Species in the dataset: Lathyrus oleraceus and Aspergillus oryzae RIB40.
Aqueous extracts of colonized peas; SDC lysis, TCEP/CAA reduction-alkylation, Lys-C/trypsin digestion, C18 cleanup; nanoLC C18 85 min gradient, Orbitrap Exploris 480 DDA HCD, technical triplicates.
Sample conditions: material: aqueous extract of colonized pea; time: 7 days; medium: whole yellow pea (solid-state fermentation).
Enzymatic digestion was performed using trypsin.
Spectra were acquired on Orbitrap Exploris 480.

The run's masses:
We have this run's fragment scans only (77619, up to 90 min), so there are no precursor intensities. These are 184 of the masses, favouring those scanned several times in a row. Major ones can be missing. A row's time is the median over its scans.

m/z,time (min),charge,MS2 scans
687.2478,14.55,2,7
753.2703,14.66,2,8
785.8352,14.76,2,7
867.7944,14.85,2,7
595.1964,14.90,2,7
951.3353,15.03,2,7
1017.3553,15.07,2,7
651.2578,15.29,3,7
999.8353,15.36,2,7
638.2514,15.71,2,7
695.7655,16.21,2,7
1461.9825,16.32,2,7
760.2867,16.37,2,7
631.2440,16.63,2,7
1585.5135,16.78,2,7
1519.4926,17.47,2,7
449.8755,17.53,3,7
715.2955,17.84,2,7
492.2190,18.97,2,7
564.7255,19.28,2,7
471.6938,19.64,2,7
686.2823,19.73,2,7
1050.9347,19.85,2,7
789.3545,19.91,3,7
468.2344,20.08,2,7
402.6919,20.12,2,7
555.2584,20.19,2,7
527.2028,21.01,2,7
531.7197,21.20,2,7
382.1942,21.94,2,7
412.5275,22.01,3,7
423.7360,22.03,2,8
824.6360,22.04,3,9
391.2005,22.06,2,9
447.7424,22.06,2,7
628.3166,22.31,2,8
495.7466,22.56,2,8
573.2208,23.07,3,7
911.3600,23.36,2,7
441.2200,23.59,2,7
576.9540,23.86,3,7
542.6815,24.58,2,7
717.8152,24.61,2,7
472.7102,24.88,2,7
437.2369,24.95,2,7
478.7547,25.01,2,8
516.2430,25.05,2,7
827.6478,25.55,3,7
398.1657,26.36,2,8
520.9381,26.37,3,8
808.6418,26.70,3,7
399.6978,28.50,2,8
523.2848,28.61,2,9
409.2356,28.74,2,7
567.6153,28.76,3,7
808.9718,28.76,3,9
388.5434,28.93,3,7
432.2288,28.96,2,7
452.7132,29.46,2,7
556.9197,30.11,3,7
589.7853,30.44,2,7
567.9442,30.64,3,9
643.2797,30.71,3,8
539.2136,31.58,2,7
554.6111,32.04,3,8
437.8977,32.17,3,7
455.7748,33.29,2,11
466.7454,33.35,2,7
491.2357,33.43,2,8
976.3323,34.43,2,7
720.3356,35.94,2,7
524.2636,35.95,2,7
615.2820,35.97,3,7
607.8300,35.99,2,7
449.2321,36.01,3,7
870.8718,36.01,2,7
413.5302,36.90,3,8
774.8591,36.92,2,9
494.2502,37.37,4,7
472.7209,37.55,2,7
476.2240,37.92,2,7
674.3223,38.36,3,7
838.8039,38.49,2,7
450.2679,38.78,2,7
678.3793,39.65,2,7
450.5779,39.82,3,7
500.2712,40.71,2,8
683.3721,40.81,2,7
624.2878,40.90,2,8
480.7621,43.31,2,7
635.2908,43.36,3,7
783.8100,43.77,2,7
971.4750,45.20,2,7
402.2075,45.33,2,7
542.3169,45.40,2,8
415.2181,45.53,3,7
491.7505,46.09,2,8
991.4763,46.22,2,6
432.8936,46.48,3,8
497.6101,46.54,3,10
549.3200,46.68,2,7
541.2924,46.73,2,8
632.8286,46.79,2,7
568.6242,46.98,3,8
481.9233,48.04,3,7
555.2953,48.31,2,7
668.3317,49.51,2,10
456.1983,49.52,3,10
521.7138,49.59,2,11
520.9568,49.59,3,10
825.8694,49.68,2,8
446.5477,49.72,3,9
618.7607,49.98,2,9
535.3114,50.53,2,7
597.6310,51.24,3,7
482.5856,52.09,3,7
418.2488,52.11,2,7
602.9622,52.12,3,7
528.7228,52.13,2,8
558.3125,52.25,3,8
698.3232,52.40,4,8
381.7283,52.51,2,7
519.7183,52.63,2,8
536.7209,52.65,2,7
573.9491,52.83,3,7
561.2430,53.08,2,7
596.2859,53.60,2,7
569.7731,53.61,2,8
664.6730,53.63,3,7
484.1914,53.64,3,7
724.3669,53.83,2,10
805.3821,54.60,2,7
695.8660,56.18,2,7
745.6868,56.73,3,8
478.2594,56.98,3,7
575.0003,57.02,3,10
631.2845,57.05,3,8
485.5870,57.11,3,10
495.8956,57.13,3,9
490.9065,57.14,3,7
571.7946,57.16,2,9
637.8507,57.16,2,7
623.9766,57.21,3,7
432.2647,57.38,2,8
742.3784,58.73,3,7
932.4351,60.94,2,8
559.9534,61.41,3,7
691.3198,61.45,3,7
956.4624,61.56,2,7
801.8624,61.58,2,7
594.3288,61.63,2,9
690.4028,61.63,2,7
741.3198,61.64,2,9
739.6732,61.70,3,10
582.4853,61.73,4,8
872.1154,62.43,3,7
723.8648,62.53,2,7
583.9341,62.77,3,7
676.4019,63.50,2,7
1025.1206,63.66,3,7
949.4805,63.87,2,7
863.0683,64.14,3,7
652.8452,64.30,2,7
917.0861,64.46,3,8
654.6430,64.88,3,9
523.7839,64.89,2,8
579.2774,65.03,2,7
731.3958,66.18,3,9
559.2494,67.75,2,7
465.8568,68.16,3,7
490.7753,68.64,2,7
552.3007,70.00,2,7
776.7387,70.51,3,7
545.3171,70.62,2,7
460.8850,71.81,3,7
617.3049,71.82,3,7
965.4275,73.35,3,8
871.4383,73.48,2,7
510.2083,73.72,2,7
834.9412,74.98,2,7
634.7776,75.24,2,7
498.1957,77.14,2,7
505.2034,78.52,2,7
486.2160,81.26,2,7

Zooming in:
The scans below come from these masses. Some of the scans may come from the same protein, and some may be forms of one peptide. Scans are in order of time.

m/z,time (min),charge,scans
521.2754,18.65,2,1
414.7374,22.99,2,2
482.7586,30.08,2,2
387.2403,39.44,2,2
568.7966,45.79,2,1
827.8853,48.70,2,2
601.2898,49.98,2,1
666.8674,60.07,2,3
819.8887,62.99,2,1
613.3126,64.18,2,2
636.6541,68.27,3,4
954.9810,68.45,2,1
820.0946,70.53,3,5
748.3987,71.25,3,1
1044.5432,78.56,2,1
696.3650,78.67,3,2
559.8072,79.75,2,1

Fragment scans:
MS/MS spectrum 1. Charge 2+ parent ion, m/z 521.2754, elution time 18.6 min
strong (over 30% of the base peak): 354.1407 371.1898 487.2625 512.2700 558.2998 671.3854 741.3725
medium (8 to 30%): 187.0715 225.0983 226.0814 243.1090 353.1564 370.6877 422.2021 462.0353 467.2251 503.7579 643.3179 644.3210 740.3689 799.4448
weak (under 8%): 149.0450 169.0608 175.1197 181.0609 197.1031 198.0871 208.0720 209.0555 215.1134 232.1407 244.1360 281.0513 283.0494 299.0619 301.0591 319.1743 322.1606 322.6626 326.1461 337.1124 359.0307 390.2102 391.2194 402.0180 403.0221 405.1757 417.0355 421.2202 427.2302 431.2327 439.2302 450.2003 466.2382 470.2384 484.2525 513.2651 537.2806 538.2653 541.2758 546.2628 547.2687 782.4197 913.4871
Top hit: QNQLAPASGR 99%
Source protein: DNA, SC001 (AO090001000406, Q2UND8)
Ion assignments:
y1	175.1197
a2	215.1134
b2-H2O	225.0983
b2-NH3	226.0814
y2	232.1407
b2	243.1090
y5++	244.1360
y3	319.1743
b3-H2O	353.1564
b3-NH3	354.1407
y4	390.2102
y8-H2O++	391.2194
internal NQLA	427.2302
b4-H2O	466.2382
b4-NH3	467.2251
y5-NH3	470.2384
b4	484.2525
y5	487.2625
p-H2O++	512.2700
b5-H2O	537.2806
b5-NH3	538.2653
y6-NH3	541.2758
y6	558.2998
y7	671.3854
y8-NH3	782.4197
y8	799.4448
y9	913.4871

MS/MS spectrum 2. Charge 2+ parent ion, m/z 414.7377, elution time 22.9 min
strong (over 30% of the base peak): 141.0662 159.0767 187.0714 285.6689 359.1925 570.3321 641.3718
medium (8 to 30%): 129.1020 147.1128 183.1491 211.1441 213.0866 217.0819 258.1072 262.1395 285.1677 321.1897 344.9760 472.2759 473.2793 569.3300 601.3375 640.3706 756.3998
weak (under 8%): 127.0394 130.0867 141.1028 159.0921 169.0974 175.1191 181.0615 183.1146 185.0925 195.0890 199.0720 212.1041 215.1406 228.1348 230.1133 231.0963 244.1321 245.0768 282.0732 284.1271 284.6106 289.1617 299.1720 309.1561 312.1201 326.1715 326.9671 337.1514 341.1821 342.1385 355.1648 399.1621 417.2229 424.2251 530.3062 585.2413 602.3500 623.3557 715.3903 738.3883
Top hit: LNALQGGR 90%
Source protein: DNA, SC001 (AO090001000406, Q2UND8)
Ion assignments:
y1	175.1191
b2	228.1348
y3	289.1617
b3	299.1720
y4	417.2229
y5	530.3062
y6	601.3375
y7	715.3903

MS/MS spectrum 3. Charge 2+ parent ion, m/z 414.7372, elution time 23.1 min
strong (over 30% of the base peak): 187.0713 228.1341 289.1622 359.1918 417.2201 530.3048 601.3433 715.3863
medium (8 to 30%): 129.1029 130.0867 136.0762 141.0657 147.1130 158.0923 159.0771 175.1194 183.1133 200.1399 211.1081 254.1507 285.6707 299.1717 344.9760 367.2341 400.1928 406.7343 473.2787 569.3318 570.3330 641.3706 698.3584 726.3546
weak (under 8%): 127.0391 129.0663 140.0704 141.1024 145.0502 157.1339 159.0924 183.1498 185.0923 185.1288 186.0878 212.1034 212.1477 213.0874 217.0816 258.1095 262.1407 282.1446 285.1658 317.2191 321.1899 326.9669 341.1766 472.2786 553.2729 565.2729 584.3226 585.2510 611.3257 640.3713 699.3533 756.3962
Same precursor as scan 2 and at about the same time. The peaks in common include scan 2's b2, b3, y1, y3, y4, y5, y6 and y7.
Top hit: LNALQGGR 99%
Source protein: DNA, SC001 (AO090001000406, Q2UND8)
Ion assignments:
internal AL-CO	157.1339
y1-NH3	158.0923
y1	175.1194
internal AL	185.1288
internal NA	186.0878
a2	200.1399
b2-NH3	211.1081
b2	228.1341
b3-NH3	282.1446
y3	289.1622
b3	299.1717
y4-NH3	400.1928
y4	417.2201
y5	530.3048
y6	601.3433
y7-NH3	698.3584
y7	715.3863

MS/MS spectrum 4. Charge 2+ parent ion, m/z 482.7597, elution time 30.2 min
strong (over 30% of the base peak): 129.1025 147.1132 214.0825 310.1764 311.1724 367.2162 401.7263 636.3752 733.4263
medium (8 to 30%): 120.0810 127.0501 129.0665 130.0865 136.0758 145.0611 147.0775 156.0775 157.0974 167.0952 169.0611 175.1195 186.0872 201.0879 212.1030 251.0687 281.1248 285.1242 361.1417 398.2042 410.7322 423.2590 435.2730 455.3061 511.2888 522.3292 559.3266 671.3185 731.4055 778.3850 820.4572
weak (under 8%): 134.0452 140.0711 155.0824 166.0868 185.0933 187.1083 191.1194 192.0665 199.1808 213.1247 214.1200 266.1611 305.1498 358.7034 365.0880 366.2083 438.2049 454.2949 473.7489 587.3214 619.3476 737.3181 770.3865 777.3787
Top hit: GSSPNVLYK 99%
Source protein: DNA, SC001 (AO090001000406, Q2UND8)
Ion assignments:
b2-H2O	127.0501
y1-H2O	129.1025
y1-NH3	130.0865
imm Y	136.0758
b2	145.0611
y1	147.1132
internal SP-CO	157.0974
internal SP	185.0933
internal PN	212.1030
b3-H2O	214.0825
internal NV	214.1200
y2	310.1764
internal PNV	311.1724
y6-NH3++	358.7034
y6++	367.2162
internal SPNV	398.2042
y7-H2O++	401.7263
y7++	410.7322
y3	423.2590
p-H2O++	473.7489
y4	522.3292
internal PNVLY	587.3214
y5-NH3	619.3476
y5	636.3752
y6	733.4263
y7	820.4572

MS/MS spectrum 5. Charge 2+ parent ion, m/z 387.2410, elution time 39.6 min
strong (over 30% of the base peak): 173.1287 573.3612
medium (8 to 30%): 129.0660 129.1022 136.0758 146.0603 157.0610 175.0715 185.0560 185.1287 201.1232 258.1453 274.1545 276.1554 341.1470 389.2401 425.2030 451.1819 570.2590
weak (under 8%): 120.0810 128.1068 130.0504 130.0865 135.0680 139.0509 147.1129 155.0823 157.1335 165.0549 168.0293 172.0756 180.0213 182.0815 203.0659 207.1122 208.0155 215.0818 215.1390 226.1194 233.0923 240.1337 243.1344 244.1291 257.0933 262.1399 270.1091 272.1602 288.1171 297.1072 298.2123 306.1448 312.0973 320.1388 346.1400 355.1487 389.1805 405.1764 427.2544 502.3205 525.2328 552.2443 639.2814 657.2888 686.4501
Top hit: SIALIEK 95%
Source protein: DNA, SC001 (AO090001000406, Q2UND8)
Ion assignments:
y1-H2O	129.1022
y1-NH3	130.0865
y1	147.1129
internal IA-CO	157.1335
a2	173.1287
internal IA	185.1287
b2	201.1232
internal IE-CO	215.1390
internal IE	243.1344
y2-H2O	258.1453
b3	272.1602
y2	276.1554
internal IAL	298.2123
y3	389.2401
internal ALIE	427.2544
y4	502.3205
y5	573.3612
y6	686.4501

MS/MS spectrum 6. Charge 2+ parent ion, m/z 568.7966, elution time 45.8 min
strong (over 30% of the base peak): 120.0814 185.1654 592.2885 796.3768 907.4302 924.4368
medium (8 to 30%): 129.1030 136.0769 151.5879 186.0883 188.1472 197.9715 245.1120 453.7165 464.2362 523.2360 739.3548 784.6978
Top hit: VLQGFGASMAR 99%
Source protein: DNA, SC001 (AO090001000406, Q2UND8)
Ion assignments:
imm F	120.0814
a2	185.1654
internal QG	186.0883
y9-H2O++	453.7165
y6	592.2885
y7	739.3548
y8	796.3768
y9	924.4368

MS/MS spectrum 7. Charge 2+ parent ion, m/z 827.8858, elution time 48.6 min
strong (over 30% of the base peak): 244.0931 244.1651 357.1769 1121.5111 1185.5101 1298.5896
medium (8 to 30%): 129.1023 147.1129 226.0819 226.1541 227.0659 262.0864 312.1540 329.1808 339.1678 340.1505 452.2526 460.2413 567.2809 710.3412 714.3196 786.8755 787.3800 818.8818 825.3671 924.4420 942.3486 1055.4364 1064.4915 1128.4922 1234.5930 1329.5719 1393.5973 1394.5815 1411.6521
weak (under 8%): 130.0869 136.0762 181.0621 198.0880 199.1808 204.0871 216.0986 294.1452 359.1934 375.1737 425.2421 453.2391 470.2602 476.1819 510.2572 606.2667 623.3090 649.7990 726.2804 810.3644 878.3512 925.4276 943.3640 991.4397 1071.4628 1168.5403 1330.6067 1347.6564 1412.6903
Top hit: QDILGGM(ox)VDSYTDPK 99%
Source protein: DNA, SC001 (AO090001000406, Q2UND8)
Ion assignments:
y1-H2O	129.1023
y1-NH3	130.0869
imm Y	136.0762
y1	147.1129
a2	216.0986
b2-H2O	226.0819
y2-H2O	226.1541
b2-NH3	227.0659
b2	244.0931
y2	244.1651
internal GGM(ox)	262.0864
a3	329.1808
b3-H2O	339.1678
b3-NH3	340.1505
b3	357.1769
y3	359.1934
b4-H2O	452.2526
b4-NH3	453.2391
y4	460.2413
b4	470.2602
b5-NH3	510.2572
b6-NH3	567.2809
y5-NH3	606.2667
y5	623.3090
y12++	649.7990
y6	710.3412
b7-NH3	714.3196
p-H2O++	818.8818
y7	825.3671
y8	924.4420
y10-CH4SO	1064.4915
y9	1071.4628
y11-CH4SO	1121.5111
y10	1128.4922
y11	1185.5101
y12-CH4SO	1234.5930
y12	1298.5896
b13-H2O	1393.5973
b13-NH3	1394.5815
y13	1411.6521

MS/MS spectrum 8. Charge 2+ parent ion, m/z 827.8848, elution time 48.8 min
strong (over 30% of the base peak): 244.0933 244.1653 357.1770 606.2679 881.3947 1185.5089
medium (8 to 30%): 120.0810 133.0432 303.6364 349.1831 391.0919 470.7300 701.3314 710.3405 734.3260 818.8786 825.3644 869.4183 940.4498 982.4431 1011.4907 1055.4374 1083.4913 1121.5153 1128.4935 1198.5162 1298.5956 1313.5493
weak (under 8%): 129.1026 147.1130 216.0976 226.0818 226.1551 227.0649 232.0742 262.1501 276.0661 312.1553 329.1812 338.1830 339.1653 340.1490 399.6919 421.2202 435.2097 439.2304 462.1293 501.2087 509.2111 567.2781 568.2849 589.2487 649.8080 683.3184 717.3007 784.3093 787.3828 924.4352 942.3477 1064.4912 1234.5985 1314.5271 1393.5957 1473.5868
The same precursor as scan 7 and at about the same time. Shared peaks include scan 7's y2, y6, y7, y8, y10, y11, y12 and y12++.
Top hit: QDILGGM(ox)VDSYTDPK 99%
Source protein: DNA, SC001 (AO090001000406, Q2UND8)
Ion assignments:
y1-H2O	129.1026
y1	147.1130
a2	216.0976
b2-H2O	226.0818
y2-H2O	226.1551
b2-NH3	227.0649
b2	244.0933
y2	244.1653
a3	329.1812
b3-H2O	339.1653
b3-NH3	340.1490
b3	357.1770
b6-NH3	567.2781
y12++	649.8080
y6	710.3405
p-H2O++	818.8786
y7	825.3644
y8	924.4352
y10-CH4SO	1064.4912
y11-CH4SO	1121.5153
y10	1128.4935
y11	1185.5089
y12-CH4SO	1234.5985
y12	1298.5956
b13-H2O	1393.5957

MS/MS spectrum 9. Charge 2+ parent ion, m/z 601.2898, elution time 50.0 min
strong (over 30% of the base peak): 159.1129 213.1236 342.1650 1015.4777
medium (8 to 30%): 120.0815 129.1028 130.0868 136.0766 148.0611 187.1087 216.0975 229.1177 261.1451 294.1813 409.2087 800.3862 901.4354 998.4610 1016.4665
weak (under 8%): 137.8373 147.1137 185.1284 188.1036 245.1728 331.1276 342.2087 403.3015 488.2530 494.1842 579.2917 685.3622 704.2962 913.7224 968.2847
Top hit: SVNTDYIDFK 99%
Source protein: DNA, SC001 (AO090001000406, Q2UND8)
Ion assignments:
imm F	120.0815
y1-H2O	129.1028
y1-NH3	130.0868
imm Y	136.0766
y1	147.1137
a2	159.1129
b2	187.1087
internal NT-CO	188.1036
internal NT	216.0975
internal ID	229.1177
y2	294.1813
internal NTD	331.1276
y3	409.2087
y5	685.3622
y6	800.3862
y7	901.4354
y8	1015.4777

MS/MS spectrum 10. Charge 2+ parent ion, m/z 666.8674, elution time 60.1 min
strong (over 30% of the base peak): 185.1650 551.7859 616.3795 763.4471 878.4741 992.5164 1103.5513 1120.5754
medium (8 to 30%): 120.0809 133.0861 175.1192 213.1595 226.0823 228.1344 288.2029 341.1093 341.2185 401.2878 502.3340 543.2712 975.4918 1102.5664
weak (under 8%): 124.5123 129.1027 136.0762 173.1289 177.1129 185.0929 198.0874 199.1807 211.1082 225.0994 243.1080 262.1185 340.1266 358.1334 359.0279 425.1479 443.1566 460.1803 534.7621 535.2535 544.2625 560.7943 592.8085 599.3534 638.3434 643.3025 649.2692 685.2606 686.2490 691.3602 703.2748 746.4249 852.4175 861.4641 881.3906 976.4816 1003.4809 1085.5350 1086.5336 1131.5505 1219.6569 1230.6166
Top hit: LVQNDFNTLLR 99%
Source protein: DNA, SC001 (AO090001000406, Q2UND8)
Ion assignments:
imm F	120.0809
y1	175.1192
a2	185.1650
b2	213.1595
internal VQ	228.1344
internal QN	243.1080
internal FN	262.1185
y2	288.2029
b3	341.2185
internal QND	358.1334
y3	401.2878
y4	502.3340
y9-H2O++	551.7859
y9++	560.7943
y5-NH3	599.3534
y5	616.3795
y6-NH3	746.4249
y6	763.4471
y7	878.4741
y8-NH3	975.4918
y8	992.5164
y9-H2O	1102.5664
y9-NH3	1103.5513
y9	1120.5754

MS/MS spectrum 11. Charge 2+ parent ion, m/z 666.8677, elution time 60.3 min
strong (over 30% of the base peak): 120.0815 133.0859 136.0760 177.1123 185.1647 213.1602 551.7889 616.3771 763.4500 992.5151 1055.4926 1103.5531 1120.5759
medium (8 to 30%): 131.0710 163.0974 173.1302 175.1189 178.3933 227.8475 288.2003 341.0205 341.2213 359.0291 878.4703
Same precursor as scan 10 and at about the same time. The peaks in common include that scan's b3, y1, y2, y5, y6, y7, y8 and y9.
Top hit: LVQNDFNTLLR 99%
Source protein: DNA, SC001 (AO090001000406, Q2UND8)
Ion assignments:
imm F	120.0815
y1	175.1189
a2	185.1647
b2	213.1602
y2	288.2003
b3	341.2213
y9-H2O++	551.7889
y5	616.3771
y6	763.4500
y7	878.4703
y8	992.5151
y9-NH3	1103.5531
y9	1120.5759

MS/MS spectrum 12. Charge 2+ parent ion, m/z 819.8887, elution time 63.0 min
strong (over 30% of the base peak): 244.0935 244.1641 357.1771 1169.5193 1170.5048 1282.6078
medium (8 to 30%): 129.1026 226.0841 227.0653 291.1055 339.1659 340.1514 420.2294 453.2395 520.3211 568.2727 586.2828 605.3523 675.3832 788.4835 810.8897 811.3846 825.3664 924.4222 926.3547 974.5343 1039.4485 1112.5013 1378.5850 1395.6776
Against scan 8, this peptide measures about 15.99 Da lighter. Recurring here: scan 8's b2, b3, y2, y7 and y8. Moved by the same mass: that scan's y10 to 1112.5013, y11 to 1169.5193, y12 to 1282.6078.
Top hit: QDILGGMVDSYTDPK 99%
Source protein: DNA, SC001 (AO090001000406, Q2UND8)
Ion assignments:
y1-H2O	129.1026
b2-H2O	226.0841
b2-NH3	227.0653
b2	244.0935
y2	244.1641
b3-H2O	339.1659
b3-NH3	340.1514
b3	357.1771
b4-NH3	453.2395
p-H2O++	810.8897
p-NH3++	811.3846
y7	825.3664
y8	924.4222
y10	1112.5013
y11	1169.5193
y12	1282.6078
b13-NH3	1378.5850
y13	1395.6776

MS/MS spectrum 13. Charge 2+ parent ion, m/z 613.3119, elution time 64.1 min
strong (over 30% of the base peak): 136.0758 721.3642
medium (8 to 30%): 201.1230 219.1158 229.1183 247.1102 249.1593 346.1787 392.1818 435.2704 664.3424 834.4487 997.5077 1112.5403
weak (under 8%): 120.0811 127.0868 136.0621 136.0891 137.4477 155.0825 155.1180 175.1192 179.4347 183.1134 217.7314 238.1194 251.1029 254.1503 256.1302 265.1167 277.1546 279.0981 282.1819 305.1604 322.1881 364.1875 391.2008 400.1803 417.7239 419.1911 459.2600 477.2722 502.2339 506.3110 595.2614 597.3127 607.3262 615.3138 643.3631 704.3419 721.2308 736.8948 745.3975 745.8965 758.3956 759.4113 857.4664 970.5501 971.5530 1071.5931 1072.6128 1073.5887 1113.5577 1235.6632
Top hit: IDYIGGGDLFR 99%
Source protein: DNA, SC001 (AO090001000406, Q2UND8)
Ion assignments:
imm F	120.0811
imm Y	136.0758
y1	175.1192
a2	201.1230
b2	229.1183
internal YI-CO	249.1593
internal DY-CO	251.1029
internal YI	277.1546
internal DY	279.0981
y2-NH3	305.1604
y2	322.1881
a3	364.1875
internal YIGG	391.2008
b3	392.1818
y8++	417.7239
y3	435.2704
y5	607.3262
y6	664.3424
y7-NH3	704.3419
y7	721.3642
y8	834.4487
y9	997.5077
y10	1112.5403
Another precursor seems to contribute: M(ox)VVPGTYTIVDHAIFR/3 at m/z 612.32, with b2 247.1102, b3 346.1787, y4 506.3110, y6 758.3956, y7 857.4664, y8 970.5501, y9 1071.5931

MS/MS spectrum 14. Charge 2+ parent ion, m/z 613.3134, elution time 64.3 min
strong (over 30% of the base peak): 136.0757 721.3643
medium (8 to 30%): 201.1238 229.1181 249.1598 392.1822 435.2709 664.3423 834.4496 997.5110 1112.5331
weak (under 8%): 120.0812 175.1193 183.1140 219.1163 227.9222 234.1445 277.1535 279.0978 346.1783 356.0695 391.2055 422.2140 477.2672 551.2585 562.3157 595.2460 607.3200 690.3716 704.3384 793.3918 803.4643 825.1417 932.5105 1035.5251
Same precursor as scan 13 and at about the same time. Shared peaks include scan 13's y1, y3, y5, y6, y7, y8, y9 and y10.
Top hit: IDYIGGGDLFR 99%
Source protein: DNA, SC001 (AO090001000406, Q2UND8)
Ion assignments:
imm F	120.0812
imm Y	136.0757
y1	175.1193
a2	201.1238
b2	229.1181
internal YI-CO	249.1598
internal YI	277.1535
internal DY	279.0978
b3	392.1822
y3	435.2709
y5	607.3200
y6	664.3423
y7-NH3	704.3384
y7	721.3643
y8	834.4496
y9	997.5110
y10	1112.5331

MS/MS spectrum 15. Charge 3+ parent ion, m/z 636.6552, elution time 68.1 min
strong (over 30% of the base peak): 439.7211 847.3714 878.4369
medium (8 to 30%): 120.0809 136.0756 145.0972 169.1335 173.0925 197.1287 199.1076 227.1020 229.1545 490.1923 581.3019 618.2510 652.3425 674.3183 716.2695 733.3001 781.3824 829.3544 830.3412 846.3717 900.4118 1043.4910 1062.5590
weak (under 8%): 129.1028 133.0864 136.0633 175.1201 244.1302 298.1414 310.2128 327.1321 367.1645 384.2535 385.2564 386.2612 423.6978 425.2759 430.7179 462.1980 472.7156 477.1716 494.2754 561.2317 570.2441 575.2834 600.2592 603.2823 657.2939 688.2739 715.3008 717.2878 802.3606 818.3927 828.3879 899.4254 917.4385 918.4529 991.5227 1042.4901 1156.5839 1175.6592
Top hit: TAAPDNYLALPEASFTAR 99%
Source protein: DNA, SC001 (AO090001000406, Q2UND8)
Ion assignments:
imm F	120.0809
imm Y	136.0756
a2	145.0972
b2	173.0925
y1	175.1201
internal PE-CO	199.1076
internal PE	227.1020
b3	244.1302
internal PEA	298.1414
internal PDN	327.1321
y8-H2O++	430.7179
y8++	439.7211
internal PDNY	490.1923
y4	494.2754
b6	570.2441
y5	581.3019
internal PDNYL	603.2823
y6	652.3425
internal PDNYLA	674.3183
b7-H2O	715.3008
y7	781.3824
b8-H2O	828.3879
y8	878.4369
b9-H2O	899.4254
b9-NH3	900.4118
b9	917.4385
y9	991.5227
y10	1062.5590
y11	1175.6592

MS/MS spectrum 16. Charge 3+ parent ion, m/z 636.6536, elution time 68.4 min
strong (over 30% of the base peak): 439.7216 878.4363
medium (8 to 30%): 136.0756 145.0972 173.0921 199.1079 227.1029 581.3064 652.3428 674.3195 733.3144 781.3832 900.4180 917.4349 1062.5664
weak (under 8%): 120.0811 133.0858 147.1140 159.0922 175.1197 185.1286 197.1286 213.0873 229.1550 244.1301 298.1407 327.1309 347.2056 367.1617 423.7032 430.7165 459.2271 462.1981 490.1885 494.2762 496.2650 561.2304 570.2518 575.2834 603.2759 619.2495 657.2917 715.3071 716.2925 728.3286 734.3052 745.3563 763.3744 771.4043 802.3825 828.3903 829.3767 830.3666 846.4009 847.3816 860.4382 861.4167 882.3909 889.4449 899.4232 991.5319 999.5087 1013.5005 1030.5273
Same precursor as scan 15 and at about the same time. The peaks in common include scan 15's y4, y5, y6, y7, y8, y8++, y9 and y10.
Top hit: TAAPDNYLALPEASFTAR 99%
Source protein: DNA, SC001 (AO090001000406, Q2UND8)
Ion assignments:
imm F	120.0811
imm Y	136.0756
a2	145.0972
b2	173.0921
y1	175.1197
internal LA	185.1286
internal PE-CO	199.1079
internal PD	213.0873
internal PE	227.1029
b3	244.1301
internal PEA	298.1407
internal PDN	327.1309
y3	347.2056
y8-H2O++	430.7165
y8++	439.7216
y4	494.2762
y9++	496.2650
b6	570.2518
y5	581.3064
internal PDNYL	603.2759
y6	652.3428
internal PDNYLA	674.3195
b7-H2O	715.3071
b7-NH3	716.2925
b7	733.3144
y7-H2O	763.3744
y7	781.3832
b8-H2O	828.3903
b8-NH3	829.3767
b8	846.4009
y8-H2O	860.4382
y8-NH3	861.4167
y8	878.4363
a9	889.4449
b9-H2O	899.4232
b9-NH3	900.4180
b9	917.4349
y9	991.5319
b10-NH3	1013.5005
b10	1030.5273
y10	1062.5664

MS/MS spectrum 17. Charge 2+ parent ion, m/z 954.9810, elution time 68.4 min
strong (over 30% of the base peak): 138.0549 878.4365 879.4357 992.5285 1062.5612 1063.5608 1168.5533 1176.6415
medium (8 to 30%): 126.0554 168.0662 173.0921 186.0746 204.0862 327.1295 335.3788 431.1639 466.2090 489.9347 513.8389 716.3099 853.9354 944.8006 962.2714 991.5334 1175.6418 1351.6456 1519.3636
Top hit: TAAPDNYLALPEASFTAR isolated at M+1 90%
Source protein: DNA, SC001 (AO090001000406, Q2UND8)
Ion assignments:
b2	173.0921
internal PDN	327.1295
y8	878.4365
y8 13C	879.4357
y10	1062.5612
y10 13C	1063.5608
y11	1175.6418
y11 13C	1176.6415

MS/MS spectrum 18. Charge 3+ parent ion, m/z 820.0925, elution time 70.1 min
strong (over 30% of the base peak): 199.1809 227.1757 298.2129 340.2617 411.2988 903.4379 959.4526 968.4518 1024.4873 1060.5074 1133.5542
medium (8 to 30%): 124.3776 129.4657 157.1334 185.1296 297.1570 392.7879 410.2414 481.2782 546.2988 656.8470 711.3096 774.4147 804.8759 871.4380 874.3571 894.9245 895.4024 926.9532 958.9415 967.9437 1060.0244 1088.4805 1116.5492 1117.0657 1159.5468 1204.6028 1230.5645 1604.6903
Top hit: LLLAIEPTAANM(ox)APFDLDRNEK 90%
Source protein: DNA, SC001 (AO090001000406, Q2UND8)
Ion assignments:
internal LA-CO	157.1334
internal LA	185.1296
a2	199.1809
b2	227.1757
internal LLA	298.2129
b3	340.2617
b4	411.2988
y4	546.2988
y6	774.4147
y7-H2O	871.4380
y16-NH3++	894.9245
y16++	903.4379
y17-H2O++	958.9415
y17-NH3++	959.4526
y17++	967.9437
y17++ 13C	968.4518
y18++	1024.4873
y19++	1060.0244
y20++	1116.5492
y9	1133.5542
y10	1204.6028

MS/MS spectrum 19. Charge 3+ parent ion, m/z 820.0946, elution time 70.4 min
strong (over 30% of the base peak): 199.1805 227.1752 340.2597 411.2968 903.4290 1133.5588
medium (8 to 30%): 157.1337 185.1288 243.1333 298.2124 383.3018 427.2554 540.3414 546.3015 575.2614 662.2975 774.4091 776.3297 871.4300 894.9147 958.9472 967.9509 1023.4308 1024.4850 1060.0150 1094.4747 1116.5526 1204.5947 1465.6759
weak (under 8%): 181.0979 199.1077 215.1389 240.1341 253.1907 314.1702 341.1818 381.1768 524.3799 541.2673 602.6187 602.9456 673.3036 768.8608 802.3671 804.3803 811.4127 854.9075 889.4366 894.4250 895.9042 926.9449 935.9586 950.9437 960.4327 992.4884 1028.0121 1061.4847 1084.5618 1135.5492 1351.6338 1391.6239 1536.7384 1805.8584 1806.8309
Same precursor as scan 18 and at about the same time. The peaks in common include scan 18's y6, y9, y10, y16++, y17++, y18++, y19++ and y20++.
Top hit: LLLAIEPTAANM(ox)APFDLDRNEK 99%
Source protein: DNA, SC001 (AO090001000406, Q2UND8)
Ion assignments:
internal LA-CO	157.1337
internal PT-H2O	181.0979
internal LA	185.1288
internal PT	199.1077
a2	199.1805
internal IE-CO	215.1389
b2	227.1752
internal IE	243.1333
internal LLA	298.2124
internal AIE	314.1702
b3	340.2597
internal PTAA	341.1818
a4	383.3018
b4	411.2968
internal LAIE	427.2554
b5	524.3799
y4	546.3015
y13++	768.8608
y6	774.4091
y14++	804.3803
y15++	854.9075
y7-H2O	871.4300
y7	889.4366
y16-H2O++	894.4250
y16-NH3++	894.9147
y16++	903.4290
y17-H2O++	958.9472
y17++	967.9509
y18-CH4SO++	992.4884
y18++	1024.4850
y19-CH4SO++	1028.0121
y19++	1060.0150
y20++	1116.5526
y9	1133.5588
y10	1204.5947
y11	1351.6338
y12	1465.6759
y16	1805.8584

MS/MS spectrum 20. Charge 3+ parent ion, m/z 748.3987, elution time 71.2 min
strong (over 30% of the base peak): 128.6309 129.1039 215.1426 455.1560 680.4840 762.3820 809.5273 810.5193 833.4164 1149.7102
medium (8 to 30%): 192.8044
Top hit: RLLLAIEPTAANM(ox)APFDLDR 90%
Source protein: DNA, SC001 (AO090001000406, Q2UND8)
Ion assignments:
b6	680.4840
y6	762.3820
b7	809.5273
y7	833.4164
b11	1149.7102

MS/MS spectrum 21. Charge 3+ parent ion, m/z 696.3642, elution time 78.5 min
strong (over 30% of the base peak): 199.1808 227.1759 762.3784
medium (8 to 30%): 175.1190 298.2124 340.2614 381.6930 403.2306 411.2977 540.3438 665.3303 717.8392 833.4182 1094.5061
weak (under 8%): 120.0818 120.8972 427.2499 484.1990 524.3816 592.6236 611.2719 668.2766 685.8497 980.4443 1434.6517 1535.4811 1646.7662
Relative to scan 20, the neutral mass is about 156.10 Da lighter. Shared peaks include that scan's y6 and y7. Shifted by that mass: scan 20's b6 to 524.3816 (b5 here).
Top hit: LLLAIEPTAANM(ox)APFDLDR 99%
Source protein: DNA, SC001 (AO090001000406, Q2UND8)
Ion assignments:
imm F	120.0818
y1	175.1190
a2	199.1808
b2	227.1759
internal LLA	298.2124
b3	340.2614
y6++	381.6930
y3	403.2306
b4	411.2977
b5	524.3816
y5	665.3303
y13++	717.8392
y6	762.3784
y7	833.4182
y8	980.4443
y9	1094.5061

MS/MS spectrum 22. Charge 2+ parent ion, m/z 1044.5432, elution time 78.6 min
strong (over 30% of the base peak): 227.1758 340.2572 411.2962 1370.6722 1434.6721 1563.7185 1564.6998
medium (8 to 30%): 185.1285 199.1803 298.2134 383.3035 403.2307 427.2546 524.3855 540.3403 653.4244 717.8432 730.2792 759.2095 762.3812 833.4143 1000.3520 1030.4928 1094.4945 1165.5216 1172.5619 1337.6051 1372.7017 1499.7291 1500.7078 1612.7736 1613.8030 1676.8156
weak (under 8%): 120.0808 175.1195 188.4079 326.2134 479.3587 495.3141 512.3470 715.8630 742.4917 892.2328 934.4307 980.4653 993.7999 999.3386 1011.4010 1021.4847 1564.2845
Top hit: LLLAIEPTAANM(ox)APFDLDR isolated at M+1 99%
Source protein: DNA, SC001 (AO090001000406, Q2UND8)
Ion assignments:
imm F	120.0808
y1	175.1195
internal LA	185.1285
a2	199.1803
b2	227.1758
internal LLA	298.2134
b3	340.2572
a4	383.3035
y3	403.2307
b4	411.2962
internal LAIE	427.2546
b5	524.3855
b6	653.4244
y13++	717.8432
y6	762.3812
y7	833.4143
y8	980.4653
y9-CH4SO	1030.4928
y9	1094.4945
y10	1165.5216
y12	1337.6051
y13-CH4SO	1370.6722
y13	1434.6721
y14	1563.7185
y15	1676.8156

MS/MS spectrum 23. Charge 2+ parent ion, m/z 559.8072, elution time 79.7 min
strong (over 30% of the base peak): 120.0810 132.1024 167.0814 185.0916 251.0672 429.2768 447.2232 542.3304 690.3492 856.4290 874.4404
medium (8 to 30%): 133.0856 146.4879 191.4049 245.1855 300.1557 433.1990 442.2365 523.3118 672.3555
Top hit: FGIEVGSPSLL 80%
Source protein: DNA, SC001 (AO090001000406, Q2UND8), if the peptide is right
Ion assignments:
imm F	120.0810
y1	132.1024
internal SP-H2O	167.0814
internal SP	185.0916
y2	245.1855
internal GIE	300.1557
y4	429.2768
b4	447.2232
b7	690.3492
b9-H2O	856.4290
b9	874.4404

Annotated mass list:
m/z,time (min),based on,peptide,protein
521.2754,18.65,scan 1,QNQLAPASGR,"DNA, SC001 (Q2UND8)"
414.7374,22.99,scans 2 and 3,LNALQGGR,"DNA, SC001 (Q2UND8)"
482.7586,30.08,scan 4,GSSPNVLYK,"DNA, SC001 (Q2UND8)"
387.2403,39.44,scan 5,SIALIEK,"DNA, SC001 (Q2UND8)"
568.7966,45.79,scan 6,VLQGFGASMAR,"DNA, SC001 (Q2UND8)"
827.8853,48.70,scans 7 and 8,QDILGGM(ox)VDSYTDPK,"DNA, SC001 (Q2UND8)"
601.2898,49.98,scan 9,SVNTDYIDFK,"DNA, SC001 (Q2UND8)"
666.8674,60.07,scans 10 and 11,LVQNDFNTLLR,"DNA, SC001 (Q2UND8)"
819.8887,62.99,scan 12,QDILGGMVDSYTDPK,"DNA, SC001 (Q2UND8)"
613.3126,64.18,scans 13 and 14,IDYIGGGDLFR,"DNA, SC001 (Q2UND8)"
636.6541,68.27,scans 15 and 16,TAAPDNYLALPEASFTAR,"DNA, SC001 (Q2UND8)"
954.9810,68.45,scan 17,TAAPDNYLALPEASFTAR isolated at M+1,"DNA, SC001 (Q2UND8)"
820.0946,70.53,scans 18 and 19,LLLAIEPTAANM(ox)APFDLDRNEK,"DNA, SC001 (Q2UND8)"
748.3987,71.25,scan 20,RLLLAIEPTAANM(ox)APFDLDR,"DNA, SC001 (Q2UND8)"
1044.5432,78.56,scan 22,LLLAIEPTAANM(ox)APFDLDR isolated at M+1,"DNA, SC001 (Q2UND8)"
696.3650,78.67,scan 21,LLLAIEPTAANM(ox)APFDLDR,"DNA, SC001 (Q2UND8)"
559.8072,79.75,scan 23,FGIEVGSPSLL (uncertain),"DNA, SC001 (Q2UND8), if the peptide is right"

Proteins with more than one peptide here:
- Scans 1, 2, 3, 4, 5, 6, 7, 8, 9, 10, 11, 12, 13, 14, 15, 16, 17, 18, 19, 20, 21 and 22: 13 peptides of DNA, SC001 (AO090001000406, Q2UND8). These scans cover residues 21-29, 54-75, 111-120, 209-219, 225-234, 285-307, 340-368, 385-395 and 436-443 of its 476 residues. Scan 23 may belong here too.